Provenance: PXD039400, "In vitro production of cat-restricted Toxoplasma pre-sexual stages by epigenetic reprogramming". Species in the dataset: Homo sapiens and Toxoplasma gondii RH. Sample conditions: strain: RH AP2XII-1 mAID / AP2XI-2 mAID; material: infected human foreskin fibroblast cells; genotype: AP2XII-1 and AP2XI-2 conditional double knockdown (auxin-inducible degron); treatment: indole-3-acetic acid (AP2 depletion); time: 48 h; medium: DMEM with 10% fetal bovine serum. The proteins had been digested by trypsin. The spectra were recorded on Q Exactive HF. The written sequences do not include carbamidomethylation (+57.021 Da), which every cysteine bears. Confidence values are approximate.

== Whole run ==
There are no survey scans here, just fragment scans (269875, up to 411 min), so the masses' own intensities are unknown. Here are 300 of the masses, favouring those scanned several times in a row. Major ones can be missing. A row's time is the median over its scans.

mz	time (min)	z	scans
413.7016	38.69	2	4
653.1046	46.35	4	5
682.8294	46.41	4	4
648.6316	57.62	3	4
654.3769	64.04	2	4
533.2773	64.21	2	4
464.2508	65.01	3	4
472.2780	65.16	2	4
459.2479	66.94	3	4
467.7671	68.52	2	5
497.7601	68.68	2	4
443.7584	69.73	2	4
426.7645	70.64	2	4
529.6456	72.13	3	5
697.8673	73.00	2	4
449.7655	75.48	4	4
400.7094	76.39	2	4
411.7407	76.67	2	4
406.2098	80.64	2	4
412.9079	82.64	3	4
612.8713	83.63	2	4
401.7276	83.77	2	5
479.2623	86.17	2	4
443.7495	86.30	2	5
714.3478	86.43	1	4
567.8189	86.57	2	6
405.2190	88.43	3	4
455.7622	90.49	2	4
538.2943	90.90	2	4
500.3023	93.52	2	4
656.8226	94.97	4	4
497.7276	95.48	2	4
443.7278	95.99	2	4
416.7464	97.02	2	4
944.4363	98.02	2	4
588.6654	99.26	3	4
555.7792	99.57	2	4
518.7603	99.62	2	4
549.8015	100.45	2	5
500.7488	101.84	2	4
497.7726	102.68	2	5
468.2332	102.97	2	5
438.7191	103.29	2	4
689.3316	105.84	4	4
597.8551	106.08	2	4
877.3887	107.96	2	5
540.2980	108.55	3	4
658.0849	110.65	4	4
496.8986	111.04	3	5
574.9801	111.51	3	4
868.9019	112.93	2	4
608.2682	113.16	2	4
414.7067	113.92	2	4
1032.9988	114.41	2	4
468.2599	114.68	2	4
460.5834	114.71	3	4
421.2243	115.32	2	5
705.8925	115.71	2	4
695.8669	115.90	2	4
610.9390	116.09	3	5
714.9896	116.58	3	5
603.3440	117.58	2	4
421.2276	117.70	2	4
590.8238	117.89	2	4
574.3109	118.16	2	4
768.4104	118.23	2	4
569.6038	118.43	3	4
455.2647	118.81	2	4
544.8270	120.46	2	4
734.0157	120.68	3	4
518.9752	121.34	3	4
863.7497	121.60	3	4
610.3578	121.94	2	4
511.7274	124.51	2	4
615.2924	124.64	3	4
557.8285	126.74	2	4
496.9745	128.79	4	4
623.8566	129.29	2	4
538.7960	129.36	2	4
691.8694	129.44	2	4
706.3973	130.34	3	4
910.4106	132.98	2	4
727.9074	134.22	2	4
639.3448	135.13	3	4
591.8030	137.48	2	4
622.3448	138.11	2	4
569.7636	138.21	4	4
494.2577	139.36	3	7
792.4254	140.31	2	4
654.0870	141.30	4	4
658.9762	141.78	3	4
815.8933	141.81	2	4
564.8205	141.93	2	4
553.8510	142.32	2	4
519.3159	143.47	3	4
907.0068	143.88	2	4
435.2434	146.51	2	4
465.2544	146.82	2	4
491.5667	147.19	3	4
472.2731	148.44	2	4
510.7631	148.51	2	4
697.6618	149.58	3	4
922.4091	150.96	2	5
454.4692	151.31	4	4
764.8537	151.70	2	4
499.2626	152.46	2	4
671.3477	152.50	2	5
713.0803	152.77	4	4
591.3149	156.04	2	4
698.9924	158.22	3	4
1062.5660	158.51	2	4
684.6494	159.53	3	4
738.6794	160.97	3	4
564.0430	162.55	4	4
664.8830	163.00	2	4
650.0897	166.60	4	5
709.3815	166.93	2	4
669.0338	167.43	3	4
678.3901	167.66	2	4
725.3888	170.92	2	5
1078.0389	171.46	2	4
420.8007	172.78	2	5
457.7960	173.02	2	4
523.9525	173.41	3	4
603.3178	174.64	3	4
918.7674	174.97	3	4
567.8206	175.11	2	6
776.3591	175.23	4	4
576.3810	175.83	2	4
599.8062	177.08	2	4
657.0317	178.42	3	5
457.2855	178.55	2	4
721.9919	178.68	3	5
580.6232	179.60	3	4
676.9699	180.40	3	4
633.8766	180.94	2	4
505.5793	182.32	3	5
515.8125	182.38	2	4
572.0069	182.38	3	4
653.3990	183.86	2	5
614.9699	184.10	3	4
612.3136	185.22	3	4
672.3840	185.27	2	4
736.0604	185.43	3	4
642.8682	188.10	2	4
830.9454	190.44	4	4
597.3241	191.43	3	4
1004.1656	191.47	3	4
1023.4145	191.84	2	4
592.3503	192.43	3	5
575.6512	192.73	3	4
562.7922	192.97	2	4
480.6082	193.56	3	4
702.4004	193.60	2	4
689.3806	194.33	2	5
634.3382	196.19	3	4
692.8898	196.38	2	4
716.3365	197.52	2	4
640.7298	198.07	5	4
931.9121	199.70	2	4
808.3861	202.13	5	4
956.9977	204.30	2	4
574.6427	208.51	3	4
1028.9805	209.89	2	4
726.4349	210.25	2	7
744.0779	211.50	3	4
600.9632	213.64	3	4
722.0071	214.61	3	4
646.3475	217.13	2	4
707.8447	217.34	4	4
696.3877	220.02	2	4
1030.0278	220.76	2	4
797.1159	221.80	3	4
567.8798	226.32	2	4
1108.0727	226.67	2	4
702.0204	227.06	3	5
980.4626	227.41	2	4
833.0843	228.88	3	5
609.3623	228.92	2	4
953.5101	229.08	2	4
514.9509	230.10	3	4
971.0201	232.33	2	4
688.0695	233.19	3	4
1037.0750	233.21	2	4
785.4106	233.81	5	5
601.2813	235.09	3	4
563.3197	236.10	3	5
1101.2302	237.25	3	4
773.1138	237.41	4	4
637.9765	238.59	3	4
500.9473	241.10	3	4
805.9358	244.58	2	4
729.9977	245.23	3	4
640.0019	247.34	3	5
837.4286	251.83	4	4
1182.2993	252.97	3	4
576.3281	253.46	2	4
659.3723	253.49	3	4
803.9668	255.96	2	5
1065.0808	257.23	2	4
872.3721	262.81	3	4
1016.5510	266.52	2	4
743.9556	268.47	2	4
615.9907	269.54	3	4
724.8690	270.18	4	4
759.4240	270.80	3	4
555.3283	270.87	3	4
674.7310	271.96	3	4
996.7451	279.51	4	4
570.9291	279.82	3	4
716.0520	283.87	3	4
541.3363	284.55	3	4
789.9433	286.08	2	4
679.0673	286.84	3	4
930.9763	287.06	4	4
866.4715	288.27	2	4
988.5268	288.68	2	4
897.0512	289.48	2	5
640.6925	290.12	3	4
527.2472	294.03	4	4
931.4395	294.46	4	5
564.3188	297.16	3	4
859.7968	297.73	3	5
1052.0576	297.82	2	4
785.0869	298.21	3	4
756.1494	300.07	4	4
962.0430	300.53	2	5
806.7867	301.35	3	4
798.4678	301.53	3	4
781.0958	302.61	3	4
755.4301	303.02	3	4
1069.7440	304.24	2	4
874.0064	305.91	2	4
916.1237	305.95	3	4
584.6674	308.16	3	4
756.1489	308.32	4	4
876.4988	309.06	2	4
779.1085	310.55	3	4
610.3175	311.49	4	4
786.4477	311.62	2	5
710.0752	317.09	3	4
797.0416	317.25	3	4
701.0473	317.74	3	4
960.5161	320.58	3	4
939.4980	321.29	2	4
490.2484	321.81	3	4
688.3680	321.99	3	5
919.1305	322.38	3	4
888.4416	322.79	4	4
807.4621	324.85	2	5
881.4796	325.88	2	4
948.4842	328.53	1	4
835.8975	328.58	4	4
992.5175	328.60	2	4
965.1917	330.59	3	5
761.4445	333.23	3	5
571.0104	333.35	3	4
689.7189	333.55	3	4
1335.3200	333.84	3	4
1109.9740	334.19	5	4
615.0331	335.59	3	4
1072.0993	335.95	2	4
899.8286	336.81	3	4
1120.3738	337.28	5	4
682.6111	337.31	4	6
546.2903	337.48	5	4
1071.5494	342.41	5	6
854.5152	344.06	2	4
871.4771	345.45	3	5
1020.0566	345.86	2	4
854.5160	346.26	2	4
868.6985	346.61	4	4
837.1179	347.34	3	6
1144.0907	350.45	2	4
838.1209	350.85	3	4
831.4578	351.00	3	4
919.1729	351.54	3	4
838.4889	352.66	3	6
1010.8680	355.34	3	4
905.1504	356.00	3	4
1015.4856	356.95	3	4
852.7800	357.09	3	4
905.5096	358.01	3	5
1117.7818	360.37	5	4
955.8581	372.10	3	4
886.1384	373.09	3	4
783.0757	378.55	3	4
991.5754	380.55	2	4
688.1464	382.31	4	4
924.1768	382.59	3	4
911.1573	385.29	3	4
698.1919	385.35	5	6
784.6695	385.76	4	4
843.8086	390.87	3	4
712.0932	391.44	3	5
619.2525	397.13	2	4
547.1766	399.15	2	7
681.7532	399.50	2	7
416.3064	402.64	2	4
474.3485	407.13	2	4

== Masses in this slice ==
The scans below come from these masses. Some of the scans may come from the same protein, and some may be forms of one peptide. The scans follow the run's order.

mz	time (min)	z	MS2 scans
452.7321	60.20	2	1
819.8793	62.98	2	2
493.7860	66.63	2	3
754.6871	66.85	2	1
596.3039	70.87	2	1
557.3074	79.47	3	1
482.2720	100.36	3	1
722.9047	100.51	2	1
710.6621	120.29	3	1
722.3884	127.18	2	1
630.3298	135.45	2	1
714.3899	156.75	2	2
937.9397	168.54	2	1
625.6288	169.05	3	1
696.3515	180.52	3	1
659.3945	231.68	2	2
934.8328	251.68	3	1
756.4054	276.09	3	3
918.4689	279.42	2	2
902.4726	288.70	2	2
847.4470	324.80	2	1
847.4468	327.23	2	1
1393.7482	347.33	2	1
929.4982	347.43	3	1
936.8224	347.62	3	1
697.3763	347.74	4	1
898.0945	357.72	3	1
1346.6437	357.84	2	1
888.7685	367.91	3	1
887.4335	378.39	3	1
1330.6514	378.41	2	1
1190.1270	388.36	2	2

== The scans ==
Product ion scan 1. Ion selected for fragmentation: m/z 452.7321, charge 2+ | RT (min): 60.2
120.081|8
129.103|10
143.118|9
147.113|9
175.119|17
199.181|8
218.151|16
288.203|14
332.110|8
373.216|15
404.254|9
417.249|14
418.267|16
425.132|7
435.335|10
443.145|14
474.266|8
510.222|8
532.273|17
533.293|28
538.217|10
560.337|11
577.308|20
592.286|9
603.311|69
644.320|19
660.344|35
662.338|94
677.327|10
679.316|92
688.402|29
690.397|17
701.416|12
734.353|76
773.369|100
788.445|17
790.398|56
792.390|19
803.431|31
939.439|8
Marked peaks:
175.119 → y1+ +R
288.203 → y2+ +I
417.249 → y3+ +E
532.273 → y4+ +D
603.311 → y5+ +A
734.353 → y6+ +M
143.118 → a2+
ID: GLMADEIR
Confidence: high
From: Cytochrome p450 superfamily protein (BN1205_100900, A0A125YN28, Toxoplasma gondii)

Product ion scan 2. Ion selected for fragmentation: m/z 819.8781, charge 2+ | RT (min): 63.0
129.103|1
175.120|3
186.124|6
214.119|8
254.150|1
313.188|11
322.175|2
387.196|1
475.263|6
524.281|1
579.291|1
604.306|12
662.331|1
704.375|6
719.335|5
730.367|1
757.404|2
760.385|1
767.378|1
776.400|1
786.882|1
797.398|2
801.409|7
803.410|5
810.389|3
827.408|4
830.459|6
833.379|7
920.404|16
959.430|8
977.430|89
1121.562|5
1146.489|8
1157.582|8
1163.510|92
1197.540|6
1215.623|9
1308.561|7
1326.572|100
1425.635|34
Marked peaks:
175.120 → y1+ +R
475.263 → y4+ +ATQ
604.306 → y5+ +E
719.335 → y6+ +D
833.379 → y7+ +N
920.404 → y8+ +S
977.430 → y9+ +G
1163.510 → y10+ +W
1326.572 → y11+ +Y
1425.635 → y12+ +V
214.119 → b2+ +NV
313.188 → b3+ +V
662.331 → b5+ +YW
387.196 → y3-NH3+
1308.561 → y11-H2O+
1146.489 → b10-H2O+
186.124 → a2+
ID: NVVYWGSNDEATQR
Confidence: high
From: Cytochrome p450 superfamily protein (BN1205_100900, A0A125YN28, Toxoplasma gondii)

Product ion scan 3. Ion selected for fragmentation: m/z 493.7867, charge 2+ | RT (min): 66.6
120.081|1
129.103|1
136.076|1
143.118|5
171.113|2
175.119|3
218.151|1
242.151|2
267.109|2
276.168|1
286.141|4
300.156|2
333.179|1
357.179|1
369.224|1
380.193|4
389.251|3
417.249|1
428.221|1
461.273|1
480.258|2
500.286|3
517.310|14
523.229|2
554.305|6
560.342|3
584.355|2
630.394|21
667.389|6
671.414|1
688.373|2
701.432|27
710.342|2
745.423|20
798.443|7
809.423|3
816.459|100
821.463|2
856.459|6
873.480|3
Marked peaks:
175.119 → y1+ +R
276.168 → y2+ +T
389.251 → y3+ +L
517.310 → y4+ +Q
630.394 → y5+ +L
701.432 → y6+ +A
816.459 → y7+ +D
171.113 → b2+ +AV
286.141 → b3+ +D
357.179 → b4+ +A
500.286 → y4-NH3+
798.443 → y7-H2O+
143.118 → a2+
242.151 → int. LQ
300.156 → int. DAL
ID: AVDALQLTR
Confidence: high
From: Cytochrome p450 superfamily protein (BN1205_100900, A0A125YN28, Toxoplasma gondii)

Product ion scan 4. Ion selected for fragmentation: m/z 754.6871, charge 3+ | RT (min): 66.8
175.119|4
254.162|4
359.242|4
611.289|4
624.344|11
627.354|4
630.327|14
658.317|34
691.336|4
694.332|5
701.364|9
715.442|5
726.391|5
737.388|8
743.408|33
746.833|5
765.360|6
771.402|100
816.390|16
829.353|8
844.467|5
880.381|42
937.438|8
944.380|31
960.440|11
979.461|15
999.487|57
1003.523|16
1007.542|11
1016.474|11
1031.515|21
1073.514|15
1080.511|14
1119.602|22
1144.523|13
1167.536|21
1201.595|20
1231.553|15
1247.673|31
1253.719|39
Marked peaks:
175.119 → y1+ +R
611.289 → y5+
829.353 → y7+ +AM(+15.99)
944.380 → y8+ +D
1231.553 → y11+ +STV
658.317 → b6+
771.402 → b7+ +L
1031.515 → b9+ +PY
765.360 → y7-CH4SO+
880.381 → y8-CH4SO+
979.461 → y9-CH4SO+
1167.536 → y11-CH4SO+
1201.595 → b11-H2O+
630.327 → a6+
743.408 → a7+
1003.523 → a9+
ID: RDETGVLPYSTVDAM(+15.99)M(+15.99)TTSR
Confidence: fairly high
From: Cytochrome p450 superfamily protein (BN1205_100900, A0A125YN28, Toxoplasma gondii)

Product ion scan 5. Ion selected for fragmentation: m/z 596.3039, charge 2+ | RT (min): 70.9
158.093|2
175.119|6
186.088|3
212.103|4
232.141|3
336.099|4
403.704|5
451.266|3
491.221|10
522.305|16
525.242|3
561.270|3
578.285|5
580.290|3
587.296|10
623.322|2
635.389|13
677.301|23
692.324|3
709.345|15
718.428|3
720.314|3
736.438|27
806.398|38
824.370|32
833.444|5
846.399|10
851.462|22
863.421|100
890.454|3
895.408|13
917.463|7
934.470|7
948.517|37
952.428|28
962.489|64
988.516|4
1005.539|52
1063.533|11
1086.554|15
Marked peaks:
175.119 → y1+ +R
709.345 → y5+
806.398 → y6+ +P
403.704 → y6++
863.421 → y7+ +G
962.489 → y8+ +V
1063.533 → y9+ +T
158.093 → y1-NH3+
692.324 → y5-NH3+
846.399 → y7-NH3+
212.103 → b2-H2O+
587.296 → p-H2O++
ID: QTVGPNCFIR
Confidence: high
From: Cytochrome p450 superfamily protein (BN1205_100900, A0A125YN28, Toxoplasma gondii)
Likely also present: NAGPDTIALYR, charge 2, m/z 595.81; its peaks: b2+ 186.088, y3+ 451.266, y4+ 522.305, y5+ 635.389, y6+ 736.438, y7+ 851.462, y8+ 948.517, y9+ 1005.539

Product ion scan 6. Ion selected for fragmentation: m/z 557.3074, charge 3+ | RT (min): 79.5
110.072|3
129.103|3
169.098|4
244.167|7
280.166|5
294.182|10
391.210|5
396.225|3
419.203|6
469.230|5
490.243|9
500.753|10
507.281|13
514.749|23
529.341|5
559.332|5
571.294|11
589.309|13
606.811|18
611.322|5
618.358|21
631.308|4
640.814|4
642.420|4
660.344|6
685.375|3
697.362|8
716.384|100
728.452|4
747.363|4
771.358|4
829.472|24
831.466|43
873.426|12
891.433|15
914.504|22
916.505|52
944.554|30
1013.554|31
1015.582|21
Marked peaks:
244.167 → y2+ +PK
529.341 → y5+ +ALT
642.420 → y6+ +L
419.203 → b4+
490.243 → b5+ +A
589.309 → b6+ +V
660.344 → b7+ +A
891.433 → b10+ +SSG
514.749 → b11++ +H
571.294 → b12++ +L
606.811 → b13++ +A
129.103 → y1-H2O+
873.426 → b10-H2O+
391.210 → a4+
110.072 → imm(H)
ID: (-17.03)-QGLHAVASSGHLALTPK
Confidence: high
From: Cytochrome p450 superfamily protein (BN1205_100900, A0A125YN28, Toxoplasma gondii)
Likely also present: VPSLPLEETK, charge 2, m/z 556.82; its peaks: y6+ 716.384, y7+ 829.472, y8+ 916.505, y9+ 1013.554

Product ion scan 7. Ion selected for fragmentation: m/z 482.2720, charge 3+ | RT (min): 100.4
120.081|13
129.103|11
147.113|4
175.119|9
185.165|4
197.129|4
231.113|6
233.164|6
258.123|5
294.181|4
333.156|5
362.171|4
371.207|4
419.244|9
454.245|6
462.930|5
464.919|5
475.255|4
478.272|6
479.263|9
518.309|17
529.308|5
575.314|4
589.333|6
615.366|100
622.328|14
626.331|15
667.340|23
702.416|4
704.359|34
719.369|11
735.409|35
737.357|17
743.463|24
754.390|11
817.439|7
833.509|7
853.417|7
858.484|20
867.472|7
Marked peaks:
175.119 → y1+ +R
419.244 → y3+ +ML
518.309 → y4+ +V
615.366 → y5+ +P
743.463 → y6+ +K
858.484 → y7+ +D
478.272 → y8++ +P
258.123 → b2-H2O+
371.207 → b3-H2O+
197.129 → int. PV
120.081 → imm(F)
ID: QFLTPDKPVMLR
Confidence: high
From: Cytochrome p450 superfamily protein (BN1205_100900, A0A125YN28, Toxoplasma gondii)

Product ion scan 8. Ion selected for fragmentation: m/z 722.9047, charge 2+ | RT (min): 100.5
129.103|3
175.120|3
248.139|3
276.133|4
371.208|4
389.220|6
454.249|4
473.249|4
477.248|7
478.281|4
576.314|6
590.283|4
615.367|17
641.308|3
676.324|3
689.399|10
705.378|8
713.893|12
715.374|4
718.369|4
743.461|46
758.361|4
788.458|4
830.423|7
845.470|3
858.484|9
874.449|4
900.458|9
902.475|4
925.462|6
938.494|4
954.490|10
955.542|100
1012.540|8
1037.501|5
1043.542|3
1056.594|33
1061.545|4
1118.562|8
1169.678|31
Same neutral mass as scan 7, at another charge and at about the same time. The peaks in common include that scan's y1+, y5+, y6+, y7+ and y8++.
Marked peaks:
175.120 → y1+ +R
615.367 → y5+
743.461 → y6+ +K
858.484 → y7+ +D
955.542 → y8+ +P
478.281 → y8++
1056.594 → y9+ +T
1169.678 → y10+ +L
276.133 → b2+ +QF
389.220 → b3+ +L
371.208 → b3-H2O+
248.139 → a2+
713.893 → p-H2O++
ID: QFLTPDKPVMLR
Confidence: high
From: Cytochrome p450 superfamily protein (BN1205_100900, A0A125YN28, Toxoplasma gondii)

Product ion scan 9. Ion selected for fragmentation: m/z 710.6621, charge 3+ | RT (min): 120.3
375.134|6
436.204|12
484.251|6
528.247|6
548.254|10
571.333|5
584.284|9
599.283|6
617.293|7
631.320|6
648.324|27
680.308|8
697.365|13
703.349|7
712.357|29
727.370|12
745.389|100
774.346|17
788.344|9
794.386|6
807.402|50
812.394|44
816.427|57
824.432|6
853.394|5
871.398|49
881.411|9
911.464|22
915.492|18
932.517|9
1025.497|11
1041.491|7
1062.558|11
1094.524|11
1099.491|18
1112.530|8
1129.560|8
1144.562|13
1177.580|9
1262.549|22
Marked peaks:
548.254 → y4+
774.346 → y6+ +PE
871.398 → y7+ +P
436.204 → y7++
584.284 → b5+
697.365 → b6+ +L
812.394 → b7+ +D
911.464 → b8+ +V
1025.497 → b9+ +N
1112.530 → b10+ +S
484.251 → y4-CH4SO+
807.402 → y7-CH4SO+
853.394 → y7-H2O+
794.386 → b7-H2O+
1094.524 → b10-H2O+
ID: HFALDLDVNSM(+15.99)PPEPM(+15.99)ER
Confidence: high
From: Cytochrome p450 superfamily protein (BN1205_100900, A0A125YN28, Toxoplasma gondii)

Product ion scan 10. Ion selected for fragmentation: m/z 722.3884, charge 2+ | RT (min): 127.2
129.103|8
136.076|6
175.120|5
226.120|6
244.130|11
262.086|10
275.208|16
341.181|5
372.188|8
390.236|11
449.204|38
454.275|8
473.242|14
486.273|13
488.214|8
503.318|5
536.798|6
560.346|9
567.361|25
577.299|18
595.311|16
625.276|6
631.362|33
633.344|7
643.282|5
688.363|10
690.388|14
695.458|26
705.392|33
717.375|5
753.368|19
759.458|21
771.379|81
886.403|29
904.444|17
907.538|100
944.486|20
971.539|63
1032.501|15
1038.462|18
Marked peaks:
175.120 → y1+ +R
631.362 → y5+
759.458 → y6+ +K
971.539 → y8+ +PD
486.273 → y8++
536.798 → y9++ +T
473.242 → b4+
567.361 → y5-CH4SO+
695.458 → y6-CH4SO+
907.538 → y8-CH4SO+
454.275 → y8-CH4SO++
690.388 → p-CH4SO++
341.181 → int. PDK
ID: (-17.03)-QFLTPDKPVM(+15.99)LR
Confidence: fairly high
From: Cytochrome p450 superfamily protein (BN1205_100900, A0A125YN28, Toxoplasma gondii)

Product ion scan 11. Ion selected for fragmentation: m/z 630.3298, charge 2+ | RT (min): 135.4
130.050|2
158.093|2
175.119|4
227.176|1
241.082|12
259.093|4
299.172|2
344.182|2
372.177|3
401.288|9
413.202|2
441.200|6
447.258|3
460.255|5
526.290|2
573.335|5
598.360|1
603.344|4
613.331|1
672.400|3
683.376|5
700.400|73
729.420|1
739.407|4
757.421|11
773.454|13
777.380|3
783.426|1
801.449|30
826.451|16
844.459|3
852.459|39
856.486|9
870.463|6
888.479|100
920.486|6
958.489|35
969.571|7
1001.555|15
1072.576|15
Marked peaks:
175.119 → y1+ +R
401.288 → y3+ +LL
603.344 → y5+ +SD
700.400 → y6+ +P
801.449 → y7+ +T
888.479 → y8+ +S
1001.555 → y9+ +L
130.050 → b1+ +(+42.01)-S
259.093 → b2+ +E
372.177 → b3+ +L
158.093 → y1-NH3+
683.376 → y6-NH3+
870.463 → y8-H2O+
241.082 → b2-H2O+
441.200 → b4-H2O+
344.182 → a3+
227.176 → int. LL
413.202 → int. PSDL
526.290 → int. PSDLL
ID: (+42.01)-SELSTPSDLLR
Confidence: high
From: Cytochrome p450 superfamily protein (BN1205_100900, A0A125YN28, Toxoplasma gondii)

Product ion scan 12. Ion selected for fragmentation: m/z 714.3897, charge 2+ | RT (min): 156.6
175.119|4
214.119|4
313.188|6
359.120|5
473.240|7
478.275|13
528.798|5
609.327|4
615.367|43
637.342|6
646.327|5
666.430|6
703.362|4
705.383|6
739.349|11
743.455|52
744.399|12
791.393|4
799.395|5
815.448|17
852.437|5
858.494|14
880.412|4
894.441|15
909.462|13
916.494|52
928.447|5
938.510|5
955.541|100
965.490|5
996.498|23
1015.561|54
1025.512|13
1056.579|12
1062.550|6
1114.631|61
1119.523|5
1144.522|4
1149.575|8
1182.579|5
Relative to scan 10, this peptide measures about 16.00 Da lighter. The peaks in common include that scan's b4+ and y1+. Moved by the same mass, divided by the ion's charge: that scan's y5+ to 615.367, y6+ to 743.455, y8+ to 955.541, y8++ to 478.275, y9++ to 528.798.
Marked peaks:
175.119 → y1+ +R
615.367 → y5+
743.455 → y6+ +K
858.494 → y7+ +D
955.541 → y8+ +P
478.275 → y8++
1056.579 → y9+ +T
528.798 → y9++
473.240 → b4+
938.510 → y8-NH3+
705.383 → p-H2O++
ID: (-17.03)-QFLTPDKPVMLR
Confidence: high
From: Cytochrome p450 superfamily protein (BN1205_100900, A0A125YN28, Toxoplasma gondii)

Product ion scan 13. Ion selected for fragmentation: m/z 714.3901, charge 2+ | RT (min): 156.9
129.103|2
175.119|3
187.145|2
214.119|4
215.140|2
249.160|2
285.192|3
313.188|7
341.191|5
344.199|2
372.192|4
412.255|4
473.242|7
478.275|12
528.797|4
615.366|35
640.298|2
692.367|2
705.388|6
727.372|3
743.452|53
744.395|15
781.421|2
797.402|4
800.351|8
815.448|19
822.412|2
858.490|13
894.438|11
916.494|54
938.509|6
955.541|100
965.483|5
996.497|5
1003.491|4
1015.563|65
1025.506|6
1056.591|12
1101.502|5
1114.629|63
Same precursor as scan 12 and at about the same time. The peaks in common include scan 12's b4+, y1+, y5+, y7+, y8+, y8++, y9+ and y9++.
Marked peaks:
175.119 → y1+ +R
615.366 → y5+
858.490 → y7+ +DK
955.541 → y8+ +P
478.275 → y8++
1056.591 → y9+ +T
528.797 → y9++
372.192 → b3+ +(-17.03)-QFL
473.242 → b4+ +T
938.509 → y8-NH3+
344.199 → a3+
705.388 → p-H2O++
187.145 → int. LT-CO
215.140 → int. LT
ID: (-17.03)-QFLTPDKPVMLR
Confidence: high
From: Cytochrome p450 superfamily protein (BN1205_100900, A0A125YN28, Toxoplasma gondii)

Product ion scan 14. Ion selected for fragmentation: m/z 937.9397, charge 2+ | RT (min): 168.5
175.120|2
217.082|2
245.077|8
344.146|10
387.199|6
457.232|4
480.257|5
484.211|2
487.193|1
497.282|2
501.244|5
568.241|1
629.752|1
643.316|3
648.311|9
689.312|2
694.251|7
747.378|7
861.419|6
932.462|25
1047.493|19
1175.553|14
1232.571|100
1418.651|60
Marked peaks:
175.120 → y1+ +R
387.199 → y3+ +PD
501.244 → y4+ +N
648.311 → y5+ +F
747.378 → y6+ +V
861.419 → y7+ +N
932.462 → y8+ +A
1047.493 → y9+ +D
1175.553 → y10+ +Q
1232.571 → y11+ +G
1418.651 → y12+ +W
245.077 → b2+ +DE
344.146 → b3+ +V
457.232 → b4+ +L
643.316 → b5+ +W
484.211 → y4-NH3+
217.082 → a2+
487.193 → int. WGQD
ID: DEVLWGQDANVFNPDR
Confidence: high
From: Cytochrome p450 superfamily protein (BN1205_100900, A0A125YN28, Toxoplasma gondii)

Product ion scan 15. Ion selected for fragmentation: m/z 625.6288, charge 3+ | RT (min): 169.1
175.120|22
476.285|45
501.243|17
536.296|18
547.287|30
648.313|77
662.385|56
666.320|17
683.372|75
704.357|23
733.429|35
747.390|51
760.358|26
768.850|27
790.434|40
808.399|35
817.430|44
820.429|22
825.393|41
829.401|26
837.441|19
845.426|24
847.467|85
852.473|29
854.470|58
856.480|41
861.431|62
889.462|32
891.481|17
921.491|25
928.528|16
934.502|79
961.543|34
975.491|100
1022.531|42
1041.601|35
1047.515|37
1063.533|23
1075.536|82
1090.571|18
The same neutral mass as scan 14, at another charge. The peaks in common include scan 14's y1+, y4+, y5+, y6+ and y7+.
Marked peaks:
175.120 → y1+ +R
501.243 → y4+ +NPD
648.313 → y5+ +F
747.390 → y6+ +V
861.431 → y7+ +N
ID: DEVLWGQDANVFNPDR
Confidence: fairly high
From: Cytochrome p450 superfamily protein (BN1205_100900, A0A125YN28, Toxoplasma gondii)

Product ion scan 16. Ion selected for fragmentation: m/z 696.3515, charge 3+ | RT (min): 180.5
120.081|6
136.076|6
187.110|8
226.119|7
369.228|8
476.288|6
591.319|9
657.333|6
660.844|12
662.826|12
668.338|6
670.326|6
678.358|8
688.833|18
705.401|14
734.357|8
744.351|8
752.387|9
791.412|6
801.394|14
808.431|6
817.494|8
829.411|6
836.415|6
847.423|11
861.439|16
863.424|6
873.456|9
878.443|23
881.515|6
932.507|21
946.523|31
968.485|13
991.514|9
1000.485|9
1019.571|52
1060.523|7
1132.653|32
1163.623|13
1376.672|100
Marked peaks: -
ID: no reliable match

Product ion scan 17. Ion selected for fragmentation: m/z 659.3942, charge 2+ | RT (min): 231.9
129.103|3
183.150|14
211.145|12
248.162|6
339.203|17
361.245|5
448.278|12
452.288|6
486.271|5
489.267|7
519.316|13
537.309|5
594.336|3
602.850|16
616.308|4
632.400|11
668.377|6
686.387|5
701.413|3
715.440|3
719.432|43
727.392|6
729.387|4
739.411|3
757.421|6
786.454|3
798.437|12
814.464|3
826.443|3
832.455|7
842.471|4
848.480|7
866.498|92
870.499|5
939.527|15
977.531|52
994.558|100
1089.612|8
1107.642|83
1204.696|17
Marked peaks:
248.162 → y2+ +TK
361.245 → y3+ +L
448.278 → y4+ +S
519.316 → y5+ +A
632.400 → y6+ +L
719.432 → y7+ +S
866.498 → y8+ +F
994.558 → y9+ +Q
1107.642 → y10+ +L
1204.696 → y11+ +P
602.850 → y11++
211.145 → b2+ +LP
452.288 → b4+ +LQ
686.387 → b6+ +FS
129.103 → y1-H2O+
977.531 → y9-NH3+
489.267 → y9-NH3++
594.336 → y11-NH3++
668.377 → b6-H2O+
939.527 → b9-H2O+
183.150 → a2+
339.203 → int. PLQ
486.271 → int. PLQF
ID: LPLQFSLASLTK
Confidence: high
From: Cytochrome p450 superfamily protein (BN1205_100900, A0A125YN28, Toxoplasma gondii)

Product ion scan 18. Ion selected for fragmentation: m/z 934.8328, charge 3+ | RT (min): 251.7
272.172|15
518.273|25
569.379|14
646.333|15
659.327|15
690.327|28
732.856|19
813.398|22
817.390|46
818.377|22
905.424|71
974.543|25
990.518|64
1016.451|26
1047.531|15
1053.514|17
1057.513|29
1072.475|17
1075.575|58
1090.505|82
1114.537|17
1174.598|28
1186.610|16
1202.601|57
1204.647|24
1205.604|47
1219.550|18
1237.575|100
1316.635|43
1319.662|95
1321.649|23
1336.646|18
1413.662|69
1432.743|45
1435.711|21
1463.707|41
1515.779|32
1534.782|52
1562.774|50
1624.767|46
Marked peaks:
272.172 → y2+ +PR
569.379 → y5+ +ALL
974.543 → y8+ +NQY
1204.647 → y10+ +ET
1319.662 → y11+ +D
1432.743 → y12+ +L
1186.610 → y10-H2O+
1515.779 → y13-CH4SO+
1562.774 → y13-NH3+
ID: SVVNATPVILTQM(+15.99)LDETNQYALLPR
Confidence: fairly high
From: Cytochrome p450 superfamily protein (BN1205_100900, A0A125YN28, Toxoplasma gondii)
Likely also present: SGPFGQIFRPDNFVFGQSGAGNNWAK, charge 3, m/z 933.45; its peaks: y4+ 518.273, b9+ 990.518, b11+ 1202.601, b12+ 1316.635, b13+ 1463.707

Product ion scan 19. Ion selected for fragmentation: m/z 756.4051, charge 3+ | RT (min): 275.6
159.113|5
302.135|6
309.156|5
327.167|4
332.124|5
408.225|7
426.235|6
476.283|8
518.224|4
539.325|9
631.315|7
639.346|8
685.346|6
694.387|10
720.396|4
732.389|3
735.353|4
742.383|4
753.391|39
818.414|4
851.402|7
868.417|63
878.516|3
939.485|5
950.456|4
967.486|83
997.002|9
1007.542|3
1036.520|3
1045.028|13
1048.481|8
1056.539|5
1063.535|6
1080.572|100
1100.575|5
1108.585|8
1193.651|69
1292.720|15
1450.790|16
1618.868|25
Marked peaks:
476.283 → y4+
639.346 → y5+ +Y
753.391 → y6+ +N
868.417 → y7+ +D
967.486 → y8+ +V
1080.572 → y9+ +L
1193.651 → y10+ +I
1292.720 → y11+ +V
1450.790 → y13+ +GT
1618.868 → y15+ +PA
302.135 → b3+ +SVD
950.456 → y8-NH3+
1063.535 → y9-NH3+
518.224 → b5-H2O+
631.315 → b6-H2O+
1056.539 → b11-H2O+
159.113 → a2+
327.167 → int. PAGT
426.235 → int. PAGTV
ID: SVDFSIPAGTVILVDNYSLTR
Confidence: high
From: Cytochrome p450 superfamily protein (BN1205_100900, A0A125YN28, Toxoplasma gondii)

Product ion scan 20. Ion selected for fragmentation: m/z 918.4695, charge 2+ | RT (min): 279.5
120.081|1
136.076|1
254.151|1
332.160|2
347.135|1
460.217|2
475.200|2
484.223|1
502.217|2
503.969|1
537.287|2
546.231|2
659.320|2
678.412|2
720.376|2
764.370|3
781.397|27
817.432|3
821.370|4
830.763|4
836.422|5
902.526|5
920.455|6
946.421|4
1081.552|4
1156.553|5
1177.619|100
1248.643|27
Marked peaks:
537.287 → y5+
781.397 → y7+ +PF
1177.619 → y10+ +PWL
1248.643 → y11+ +A
332.160 → b2+ +IW(+31.99)
460.217 → b3+ +Q
659.320 → b5+ +QA
764.370 → y7-NH3+
347.135 → int. W(+31.99)Q
546.231 → int. W(+31.99)QQA
120.081 → imm(F)
ID: IW(+31.99)QQAPWLPFGFGTR
Confidence: low
From: Cytochrome p450 superfamily protein (BN1205_100900, A0A125YN28, Toxoplasma gondii), if the peptide is right

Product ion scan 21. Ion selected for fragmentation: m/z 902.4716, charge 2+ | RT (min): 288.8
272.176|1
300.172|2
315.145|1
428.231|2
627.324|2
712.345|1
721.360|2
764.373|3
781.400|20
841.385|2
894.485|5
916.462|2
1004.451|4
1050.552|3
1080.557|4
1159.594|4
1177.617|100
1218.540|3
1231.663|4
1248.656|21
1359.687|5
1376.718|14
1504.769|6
Marked peaks:
781.400 → y7+
894.485 → y8+ +L
1080.557 → y9+ +W
1177.617 → y10+ +P
1248.656 → y11+ +A
1376.718 → y12+ +Q
1504.769 → y13+ +Q
300.172 → b2+ +IW
428.231 → b3+ +Q
627.324 → b5+ +QA
764.373 → y7-NH3+
1159.594 → y10-H2O+
1359.687 → y12-NH3+
272.176 → a2+
315.145 → int. WQ
ID: IWQQAPWLPFGFGTR
Confidence: high
From: Cytochrome p450 superfamily protein (BN1205_100900, A0A125YN28, Toxoplasma gondii)

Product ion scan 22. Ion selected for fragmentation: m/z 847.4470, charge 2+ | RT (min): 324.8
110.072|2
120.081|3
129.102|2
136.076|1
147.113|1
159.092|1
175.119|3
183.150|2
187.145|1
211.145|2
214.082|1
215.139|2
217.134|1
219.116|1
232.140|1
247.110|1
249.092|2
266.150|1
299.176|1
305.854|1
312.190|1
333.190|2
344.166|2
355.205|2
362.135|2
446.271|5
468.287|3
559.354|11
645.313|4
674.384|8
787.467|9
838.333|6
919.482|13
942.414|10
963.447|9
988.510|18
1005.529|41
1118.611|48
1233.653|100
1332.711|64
Marked peaks:
175.119 → y1+ +R
232.140 → y2+ +G
333.190 → y3+ +T
446.271 → y4+ +L
559.354 → y5+ +L
674.384 → y6+ +D
787.467 → y7+ +L
1005.529 → y8+ +W(+31.99)
1118.611 → y9+ +L
1233.653 → y10+ +D
1332.711 → y11+ +V
215.139 → b2+ +LT
988.510 → y8-NH3+
344.166 → b3-H2O+
187.145 → a2+
219.116 → int. M(+15.99)V-CO
247.110 → int. M(+15.99)V
249.092 → int. TM(+15.99)
362.135 → int. M(+15.99)VD
159.092 → imm(W)
ID: LTM(+15.99)VDLW(+31.99)LDLLTGR
Confidence: fairly high
From: Cytochrome p450 superfamily protein (BN1205_100900, A0A125YN28, Toxoplasma gondii)

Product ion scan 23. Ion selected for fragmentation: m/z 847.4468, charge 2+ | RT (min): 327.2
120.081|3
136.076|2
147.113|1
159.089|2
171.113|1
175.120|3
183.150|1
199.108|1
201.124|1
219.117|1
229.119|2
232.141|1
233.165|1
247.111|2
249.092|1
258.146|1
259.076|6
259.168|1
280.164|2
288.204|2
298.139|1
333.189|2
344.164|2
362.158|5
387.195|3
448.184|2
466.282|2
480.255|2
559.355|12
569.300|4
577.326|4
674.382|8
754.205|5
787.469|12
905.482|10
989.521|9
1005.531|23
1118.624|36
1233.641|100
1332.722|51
Same precursor as scan 22, but 2 min later. Recurring here: scan 22's y3+, y5+, y6+, y7+, y8+, y9+, y10+ and y11+.
Marked peaks:
175.120 → y1+ +R
232.141 → y2+ +G
333.189 → y3+ +T
559.355 → y5+ +LL
674.382 → y6+ +D
787.469 → y7+ +L
1005.531 → y8+ +W(+31.99)
1118.624 → y9+ +L
1233.641 → y10+ +D
1332.722 → y11+ +V
344.164 → b3-H2O+
201.124 → int. DL-CO
219.117 → int. M(+15.99)V-CO
229.119 → int. DL
247.111 → int. M(+15.99)V
249.092 → int. TM(+15.99)
159.089 → imm(W)
ID: LTM(+15.99)VDLW(+31.99)LDLLTGR
Confidence: fairly high
From: Cytochrome p450 superfamily protein (BN1205_100900, A0A125YN28, Toxoplasma gondii)

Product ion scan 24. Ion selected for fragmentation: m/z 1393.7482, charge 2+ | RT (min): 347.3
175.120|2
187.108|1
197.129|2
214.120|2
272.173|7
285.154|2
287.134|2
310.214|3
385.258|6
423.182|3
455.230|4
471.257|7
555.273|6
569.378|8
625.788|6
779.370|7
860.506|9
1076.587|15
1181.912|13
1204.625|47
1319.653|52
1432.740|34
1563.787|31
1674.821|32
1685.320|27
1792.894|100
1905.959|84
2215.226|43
Against scan 18, this peptide measures about 15.99 Da lighter. The peaks in common include that scan's y2+, y5+, y10+, y11+ and y12+.
Marked peaks:
175.120 → y1+ +R
272.173 → y2+ +P
385.258 → y3+ +L
569.378 → y5+ +AL
860.506 → y7+ +QY
1204.625 → y10+ +ETN
1319.653 → y11+ +D
1432.740 → y12+ +L
1563.787 → y13+ +M
1792.894 → y15+ +TQ
1905.959 → y16+ +L
187.108 → b2+ +SV
471.257 → b5+ +VNA
1674.821 → y14-NH3+
555.273 → b6-NH3+
197.129 → int. PV
214.120 → int. VN
285.154 → int. VNA
287.134 → int. NAT
310.214 → int. PVI
ID: SVVNATPVILTQMLDETNQYALLPR
Confidence: high
From: Cytochrome p450 superfamily protein (BN1205_100900, A0A125YN28, Toxoplasma gondii)

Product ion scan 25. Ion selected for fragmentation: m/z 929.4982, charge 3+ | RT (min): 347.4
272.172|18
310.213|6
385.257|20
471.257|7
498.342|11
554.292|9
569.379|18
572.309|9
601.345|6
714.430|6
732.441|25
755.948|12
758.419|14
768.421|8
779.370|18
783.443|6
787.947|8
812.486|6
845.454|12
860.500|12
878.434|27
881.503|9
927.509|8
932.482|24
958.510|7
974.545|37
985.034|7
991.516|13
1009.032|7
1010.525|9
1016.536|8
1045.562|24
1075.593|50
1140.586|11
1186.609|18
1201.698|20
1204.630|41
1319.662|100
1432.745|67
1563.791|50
Same neutral mass as scan 24, in a different charge state and at about the same time. Shared peaks include scan 24's y2+, y3+, y5+, y7+, y10+, y11+, y12+ and y13+.
Marked peaks:
272.172 → y2+ +PR
385.257 → y3+ +L
498.342 → y4+ +L
569.379 → y5+ +A
732.441 → y6+ +Y
860.500 → y7+ +Q
974.545 → y8+ +N
1075.593 → y9+ +T
1204.630 → y10+ +E
1319.662 → y11+ +D
1432.745 → y12+ +L
1563.791 → y13+ +M
471.257 → b5+
572.309 → b6+ +T
768.421 → b8+ +PV
881.503 → b9+ +I
554.292 → b6-H2O+
310.213 → int. PVI
ID: SVVNATPVILTQMLDETNQYALLPR
Confidence: high
From: Cytochrome p450 superfamily protein (BN1205_100900, A0A125YN28, Toxoplasma gondii)

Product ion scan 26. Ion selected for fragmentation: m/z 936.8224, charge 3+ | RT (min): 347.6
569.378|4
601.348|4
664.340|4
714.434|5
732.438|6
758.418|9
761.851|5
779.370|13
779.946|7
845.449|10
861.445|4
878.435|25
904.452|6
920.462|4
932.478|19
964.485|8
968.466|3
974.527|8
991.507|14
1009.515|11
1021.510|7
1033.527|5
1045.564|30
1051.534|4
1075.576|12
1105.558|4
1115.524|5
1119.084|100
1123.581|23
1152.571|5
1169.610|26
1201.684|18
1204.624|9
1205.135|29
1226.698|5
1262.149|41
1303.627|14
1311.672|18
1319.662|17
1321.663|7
Marked peaks:
569.378 → y5+
732.438 → y6+ +Y
974.527 → y8+ +NQ
1075.576 → y9+ +T
1204.624 → y10+ +E
964.485 → y16++
1119.084 → y19++ +PVI
1169.610 → y20++ +T
1205.135 → y21++ +A
1262.149 → y22++ +N
1311.672 → y23++ +V
ID: SVVNATPVILTQMLDETNQYALLPR and a sodium ion in place of a proton (+21.982 Da), position not fixed by the fragments
Confidence: low
From: Cytochrome p450 superfamily protein (BN1205_100900, A0A125YN28, Toxoplasma gondii), if the peptide is right

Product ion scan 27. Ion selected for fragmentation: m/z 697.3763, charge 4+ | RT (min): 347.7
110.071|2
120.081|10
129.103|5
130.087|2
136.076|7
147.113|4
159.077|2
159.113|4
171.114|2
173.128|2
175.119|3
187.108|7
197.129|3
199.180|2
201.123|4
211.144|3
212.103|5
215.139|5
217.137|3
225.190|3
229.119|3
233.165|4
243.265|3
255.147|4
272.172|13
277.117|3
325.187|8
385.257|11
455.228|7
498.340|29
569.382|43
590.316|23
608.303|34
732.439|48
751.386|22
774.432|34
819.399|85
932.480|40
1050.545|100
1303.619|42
Same neutral mass as scan 25, at another charge and at about the same time. Recurring here: that scan's y2+, y3+, y4+, y5+ and y6+.
Marked peaks:
175.119 → y1+ +R
272.172 → y2+ +P
385.257 → y3+ +L
498.340 → y4+ +L
569.382 → y5+ +A
732.439 → y6+ +Y
187.108 → b2+ +SV
255.147 → y2-NH3+
159.113 → a2+
197.129 → int. PV
201.123 → int. LD-CO
211.144 → int. LP
215.139 → int. LT
229.119 → int. LD
136.076 → imm(Y)
ID: SVVNATPVILTQMLDETNQYALLPR
Confidence: fairly high
From: Cytochrome p450 superfamily protein (BN1205_100900, A0A125YN28, Toxoplasma gondii)

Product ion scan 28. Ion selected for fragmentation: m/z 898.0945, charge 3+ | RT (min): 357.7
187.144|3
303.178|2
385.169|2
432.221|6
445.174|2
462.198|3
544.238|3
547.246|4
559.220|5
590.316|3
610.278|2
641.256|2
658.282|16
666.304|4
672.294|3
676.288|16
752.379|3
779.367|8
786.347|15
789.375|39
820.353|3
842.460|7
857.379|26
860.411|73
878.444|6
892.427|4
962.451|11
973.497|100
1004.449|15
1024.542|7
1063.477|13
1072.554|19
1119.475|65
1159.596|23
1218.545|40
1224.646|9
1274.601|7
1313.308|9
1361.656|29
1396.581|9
Marked peaks:
303.178 → y2+ +QR
432.221 → y3+ +E
547.246 → y4+ +D
676.288 → y5+ +E
789.375 → y6+ +I
860.411 → y7+ +A
973.497 → y8+ +I
1159.596 → y10+ +SV
1361.656 → y12+ +SD
559.220 → b4+
658.282 → b5+ +V
786.347 → b6+ +Q
857.379 → b7+ +A
1004.449 → b8+ +F
1119.475 → b9+ +D
1218.545 → b10+ +V
641.256 → b5-NH3+
892.427 → p-NH3+++
445.174 → int. PEW(+31.99)
462.198 → int. QAFD
544.238 → int. PEW(+31.99)V
ID: NPEW(+31.99)VQAFDVISDSVIAIEDEQR
Confidence: fairly high
From: Cytochrome p450 superfamily protein (BN1205_100900, A0A125YN28, Toxoplasma gondii)

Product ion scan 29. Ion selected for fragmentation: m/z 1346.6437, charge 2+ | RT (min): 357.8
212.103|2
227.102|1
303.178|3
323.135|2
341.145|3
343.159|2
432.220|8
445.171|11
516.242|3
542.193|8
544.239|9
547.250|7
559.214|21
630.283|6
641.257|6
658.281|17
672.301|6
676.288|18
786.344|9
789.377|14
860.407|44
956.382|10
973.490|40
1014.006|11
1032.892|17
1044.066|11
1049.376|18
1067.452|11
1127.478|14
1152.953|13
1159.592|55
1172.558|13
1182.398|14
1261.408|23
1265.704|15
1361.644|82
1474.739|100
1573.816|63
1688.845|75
Same neutral mass as scan 28, in a different charge state and at about the same time. The peaks in common include that scan's y3+, y4+, y5+, y6+, y7+, y8+, y10+ and y12+.
Marked peaks:
303.178 → y2+ +QR
432.220 → y3+ +E
547.250 → y4+ +D
676.288 → y5+ +E
789.377 → y6+ +I
860.407 → y7+ +A
973.490 → y8+ +I
1159.592 → y10+ +SV
1361.644 → y12+ +SD
1474.739 → y13+ +I
1573.816 → y14+ +V
1688.845 → y15+ +D
212.103 → b2+ +NP
341.145 → b3+ +E
559.214 → b4+ +W(+31.99)
658.281 → b5+ +V
786.344 → b6+ +Q
323.135 → b3-H2O+
542.193 → b4-NH3+
641.257 → b5-NH3+
227.102 → int. PE
445.171 → int. PEW(+31.99)
544.239 → int. PEW(+31.99)V
672.301 → int. PEW(+31.99)VQ
ID: NPEW(+31.99)VQAFDVISDSVIAIEDEQR
Confidence: fairly high
From: Cytochrome p450 superfamily protein (BN1205_100900, A0A125YN28, Toxoplasma gondii)

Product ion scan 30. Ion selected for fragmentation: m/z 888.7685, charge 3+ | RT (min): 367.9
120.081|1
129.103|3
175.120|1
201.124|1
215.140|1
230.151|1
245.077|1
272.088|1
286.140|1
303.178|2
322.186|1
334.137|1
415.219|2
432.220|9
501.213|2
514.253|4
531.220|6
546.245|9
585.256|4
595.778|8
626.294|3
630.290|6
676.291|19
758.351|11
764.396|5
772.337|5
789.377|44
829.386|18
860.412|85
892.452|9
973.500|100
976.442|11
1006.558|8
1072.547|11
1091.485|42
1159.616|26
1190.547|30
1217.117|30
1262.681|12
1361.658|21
Compared with scan 28, the neutral mass is about 27.98 Da lighter. The peaks in common include that scan's y2+, y3+, y5+, y6+, y7+, y8+ and y12+. Moved by the same mass: scan 28's b5+ to 630.290, b6+ to 758.351, b7+ to 829.386, b9+ to 1091.485, b10+ to 1190.547.
Marked peaks:
175.120 → y1+ +R
303.178 → y2+ +Q
432.220 → y3+ +E
676.291 → y5+ +ED
789.377 → y6+ +I
860.412 → y7+ +A
973.500 → y8+ +I
1361.658 → y12+
531.220 → b4+
630.290 → b5+ +V
758.351 → b6+ +Q
829.386 → b7+ +A
976.442 → b8+ +F
1091.485 → b9+ +D
1190.547 → b10+ +V
201.124 → int. IS
245.077 → int. ED
415.219 → int. DVIS
120.081 → imm(F)
ID: NPEW(+3.99)VQAFDVISDSVIAIEDEQR
Confidence: fairly high
From: Cytochrome p450 superfamily protein (BN1205_100900, A0A125YN28, Toxoplasma gondii)

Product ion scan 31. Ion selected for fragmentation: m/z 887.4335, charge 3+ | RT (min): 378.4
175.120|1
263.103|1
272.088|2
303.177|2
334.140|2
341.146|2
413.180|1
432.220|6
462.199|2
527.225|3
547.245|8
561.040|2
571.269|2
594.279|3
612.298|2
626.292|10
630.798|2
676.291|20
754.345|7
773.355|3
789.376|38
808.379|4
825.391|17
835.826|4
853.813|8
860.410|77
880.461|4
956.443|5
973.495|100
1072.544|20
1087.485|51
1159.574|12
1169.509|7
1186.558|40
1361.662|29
Compared with scan 30, the neutral mass is about 4.01 Da lighter. The peaks in common include scan 30's y1+, y2+, y3+, y5+, y6+, y7+, y8+ and y12+. Shifted by that mass: that scan's b4+ to 527.225, b5+ to 626.292, b6+ to 754.345, b7+ to 825.391, b9+ to 1087.485.
Marked peaks:
175.120 → y1+ +R
303.177 → y2+ +Q
432.220 → y3+ +E
547.245 → y4+ +D
676.291 → y5+ +E
789.376 → y6+ +I
860.410 → y7+ +A
973.495 → y8+ +I
1361.662 → y12+
341.146 → b3+ +NPE
527.225 → b4+ +W
626.292 → b5+ +V
754.345 → b6+ +Q
825.391 → b7+ +A
1087.485 → b9+ +FD
1186.558 → b10+ +V
1169.509 → b10-NH3+
263.103 → int. FD
334.140 → int. AFD
413.180 → int. PEW
462.199 → int. QAFD
ID: NPEWVQAFDVISDSVIAIEDEQR
Confidence: high
From: Cytochrome p450 superfamily protein (BN1205_100900, A0A125YN28, Toxoplasma gondii)

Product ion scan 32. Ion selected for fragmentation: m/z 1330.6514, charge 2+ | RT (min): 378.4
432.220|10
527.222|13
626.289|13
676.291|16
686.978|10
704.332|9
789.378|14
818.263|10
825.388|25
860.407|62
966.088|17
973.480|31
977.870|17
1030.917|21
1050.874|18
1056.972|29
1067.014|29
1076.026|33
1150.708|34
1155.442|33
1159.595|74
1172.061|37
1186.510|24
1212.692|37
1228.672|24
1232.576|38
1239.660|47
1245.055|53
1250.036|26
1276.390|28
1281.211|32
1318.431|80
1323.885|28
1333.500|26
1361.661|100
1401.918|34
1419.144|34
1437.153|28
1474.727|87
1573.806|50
Same neutral mass as scan 31, at another charge and at about the same time. Recurring here: that scan's b5+, b7+, y3+, y5+, y6+, y7+, y8+ and y12+.
Marked peaks:
432.220 → y3+ +EQR
676.291 → y5+ +ED
789.378 → y6+ +I
860.407 → y7+ +A
973.480 → y8+ +I
1159.595 → y10+ +SV
1361.661 → y12+ +SD
1474.727 → y13+ +I
1573.806 → y14+ +V
527.222 → b4+
626.289 → b5+ +V
825.388 → b7+ +QA
ID: NPEWVQAFDVISDSVIAIEDEQR
Confidence: high
From: Cytochrome p450 superfamily protein (BN1205_100900, A0A125YN28, Toxoplasma gondii)

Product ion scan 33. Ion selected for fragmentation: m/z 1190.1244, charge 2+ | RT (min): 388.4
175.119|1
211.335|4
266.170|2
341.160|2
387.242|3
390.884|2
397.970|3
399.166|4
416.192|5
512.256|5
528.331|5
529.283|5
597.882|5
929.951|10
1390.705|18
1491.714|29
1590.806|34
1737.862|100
Marked peaks:
175.119 → y1+ +R
1390.705 → y11+
1590.806 → y13+ +VT
1737.862 → y14+ +F
416.192 → b4+
529.283 → b5+ +L
341.160 → b3-H2O+
399.166 → b4-NH3+
512.256 → b5-NH3+
ID: NPFGLLFVTSDW(+31.99)NVINELLR
Confidence: very low
From: Cytochrome p450 superfamily protein (BN1205_100900, A0A125YN28, Toxoplasma gondii), if the peptide is right

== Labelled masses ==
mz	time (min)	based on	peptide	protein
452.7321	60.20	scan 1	GLMADEIR	Cytochrome p450 superfamily protein (A0A125YN28)
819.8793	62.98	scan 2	NVVYWGSNDEATQR	Cytochrome p450 superfamily protein (A0A125YN28)
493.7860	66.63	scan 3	AVDALQLTR	Cytochrome p450 superfamily protein (A0A125YN28)
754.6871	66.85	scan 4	RDETGVLPYSTVDAM(+15.99)M(+15.99)TTSR	Cytochrome p450 superfamily protein (A0A125YN28)
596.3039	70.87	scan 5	QTVGPNCFIR	Cytochrome p450 superfamily protein (A0A125YN28)
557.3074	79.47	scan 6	(-17.03)-QGLHAVASSGHLALTPK	Cytochrome p450 superfamily protein (A0A125YN28)
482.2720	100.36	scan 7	QFLTPDKPVMLR	Cytochrome p450 superfamily protein (A0A125YN28)
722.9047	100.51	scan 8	QFLTPDKPVMLR	Cytochrome p450 superfamily protein (A0A125YN28)
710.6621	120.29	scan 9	HFALDLDVNSM(+15.99)PPEPM(+15.99)ER	Cytochrome p450 superfamily protein (A0A125YN28)
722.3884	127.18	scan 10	(-17.03)-QFLTPDKPVM(+15.99)LR	Cytochrome p450 superfamily protein (A0A125YN28)
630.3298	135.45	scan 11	(+42.01)-SELSTPSDLLR	Cytochrome p450 superfamily protein (A0A125YN28)
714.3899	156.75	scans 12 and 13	(-17.03)-QFLTPDKPVMLR	Cytochrome p450 superfamily protein (A0A125YN28)
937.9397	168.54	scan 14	DEVLWGQDANVFNPDR	Cytochrome p450 superfamily protein (A0A125YN28)
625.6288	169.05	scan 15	DEVLWGQDANVFNPDR	Cytochrome p450 superfamily protein (A0A125YN28)
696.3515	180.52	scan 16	unknown	-
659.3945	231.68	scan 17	LPLQFSLASLTK	Cytochrome p450 superfamily protein (A0A125YN28)
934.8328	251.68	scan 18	SVVNATPVILTQM(+15.99)LDETNQYALLPR	Cytochrome p450 superfamily protein (A0A125YN28)
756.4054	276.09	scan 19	SVDFSIPAGTVILVDNYSLTR	Cytochrome p450 superfamily protein (A0A125YN28)
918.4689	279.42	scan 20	IW(+31.99)QQAPWLPFGFGTR (only a guess)	Cytochrome p450 superfamily protein (A0A125YN28), if the peptide is right
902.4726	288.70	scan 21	IWQQAPWLPFGFGTR	Cytochrome p450 superfamily protein (A0A125YN28)
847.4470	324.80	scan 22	LTM(+15.99)VDLW(+31.99)LDLLTGR	Cytochrome p450 superfamily protein (A0A125YN28)
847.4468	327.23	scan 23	LTM(+15.99)VDLW(+31.99)LDLLTGR	Cytochrome p450 superfamily protein (A0A125YN28)
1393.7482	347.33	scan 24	SVVNATPVILTQMLDETNQYALLPR	Cytochrome p450 superfamily protein (A0A125YN28)
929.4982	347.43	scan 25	SVVNATPVILTQMLDETNQYALLPR	Cytochrome p450 superfamily protein (A0A125YN28)
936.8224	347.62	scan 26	SVVNATPVILTQMLDETNQYALLPR + a sodium ion in place of a proton (+21.982 Da) (site open) (only a guess)	Cytochrome p450 superfamily protein (A0A125YN28), if the peptide is right
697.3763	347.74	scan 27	SVVNATPVILTQMLDETNQYALLPR	Cytochrome p450 superfamily protein (A0A125YN28)
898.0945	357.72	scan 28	NPEW(+31.99)VQAFDVISDSVIAIEDEQR	Cytochrome p450 superfamily protein (A0A125YN28)
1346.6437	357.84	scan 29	NPEW(+31.99)VQAFDVISDSVIAIEDEQR	Cytochrome p450 superfamily protein (A0A125YN28)
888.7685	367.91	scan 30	NPEW(+3.99)VQAFDVISDSVIAIEDEQR	Cytochrome p450 superfamily protein (A0A125YN28)
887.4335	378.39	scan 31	NPEWVQAFDVISDSVIAIEDEQR	Cytochrome p450 superfamily protein (A0A125YN28)
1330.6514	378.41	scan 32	NPEWVQAFDVISDSVIAIEDEQR	Cytochrome p450 superfamily protein (A0A125YN28)
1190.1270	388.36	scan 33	NPFGLLFVTSDW(+31.99)NVINELLR (only a guess)	Cytochrome p450 superfamily protein (A0A125YN28), if the peptide is right

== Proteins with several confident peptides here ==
- Scans 1, 2, 3, 4, 5, 6, 7, 8, 9, 10, 11, 12, 13, 14, 15, 17, 18, 19, 21, 22, 23, 24, 25, 27, 28, 29, 30, 31 and 32: 16 peptides of Cytochrome p450 superfamily protein (BN1205_100900, A0A125YN28, Toxoplasma gondii). These scans cover residues 2-12, 24-37, 106-127, 155-177, 220-279, 312-336, 348-355, 442-478, 483-497 and 519-548 of its 553 residues. Scans 20, 26 and 33 may belong here too.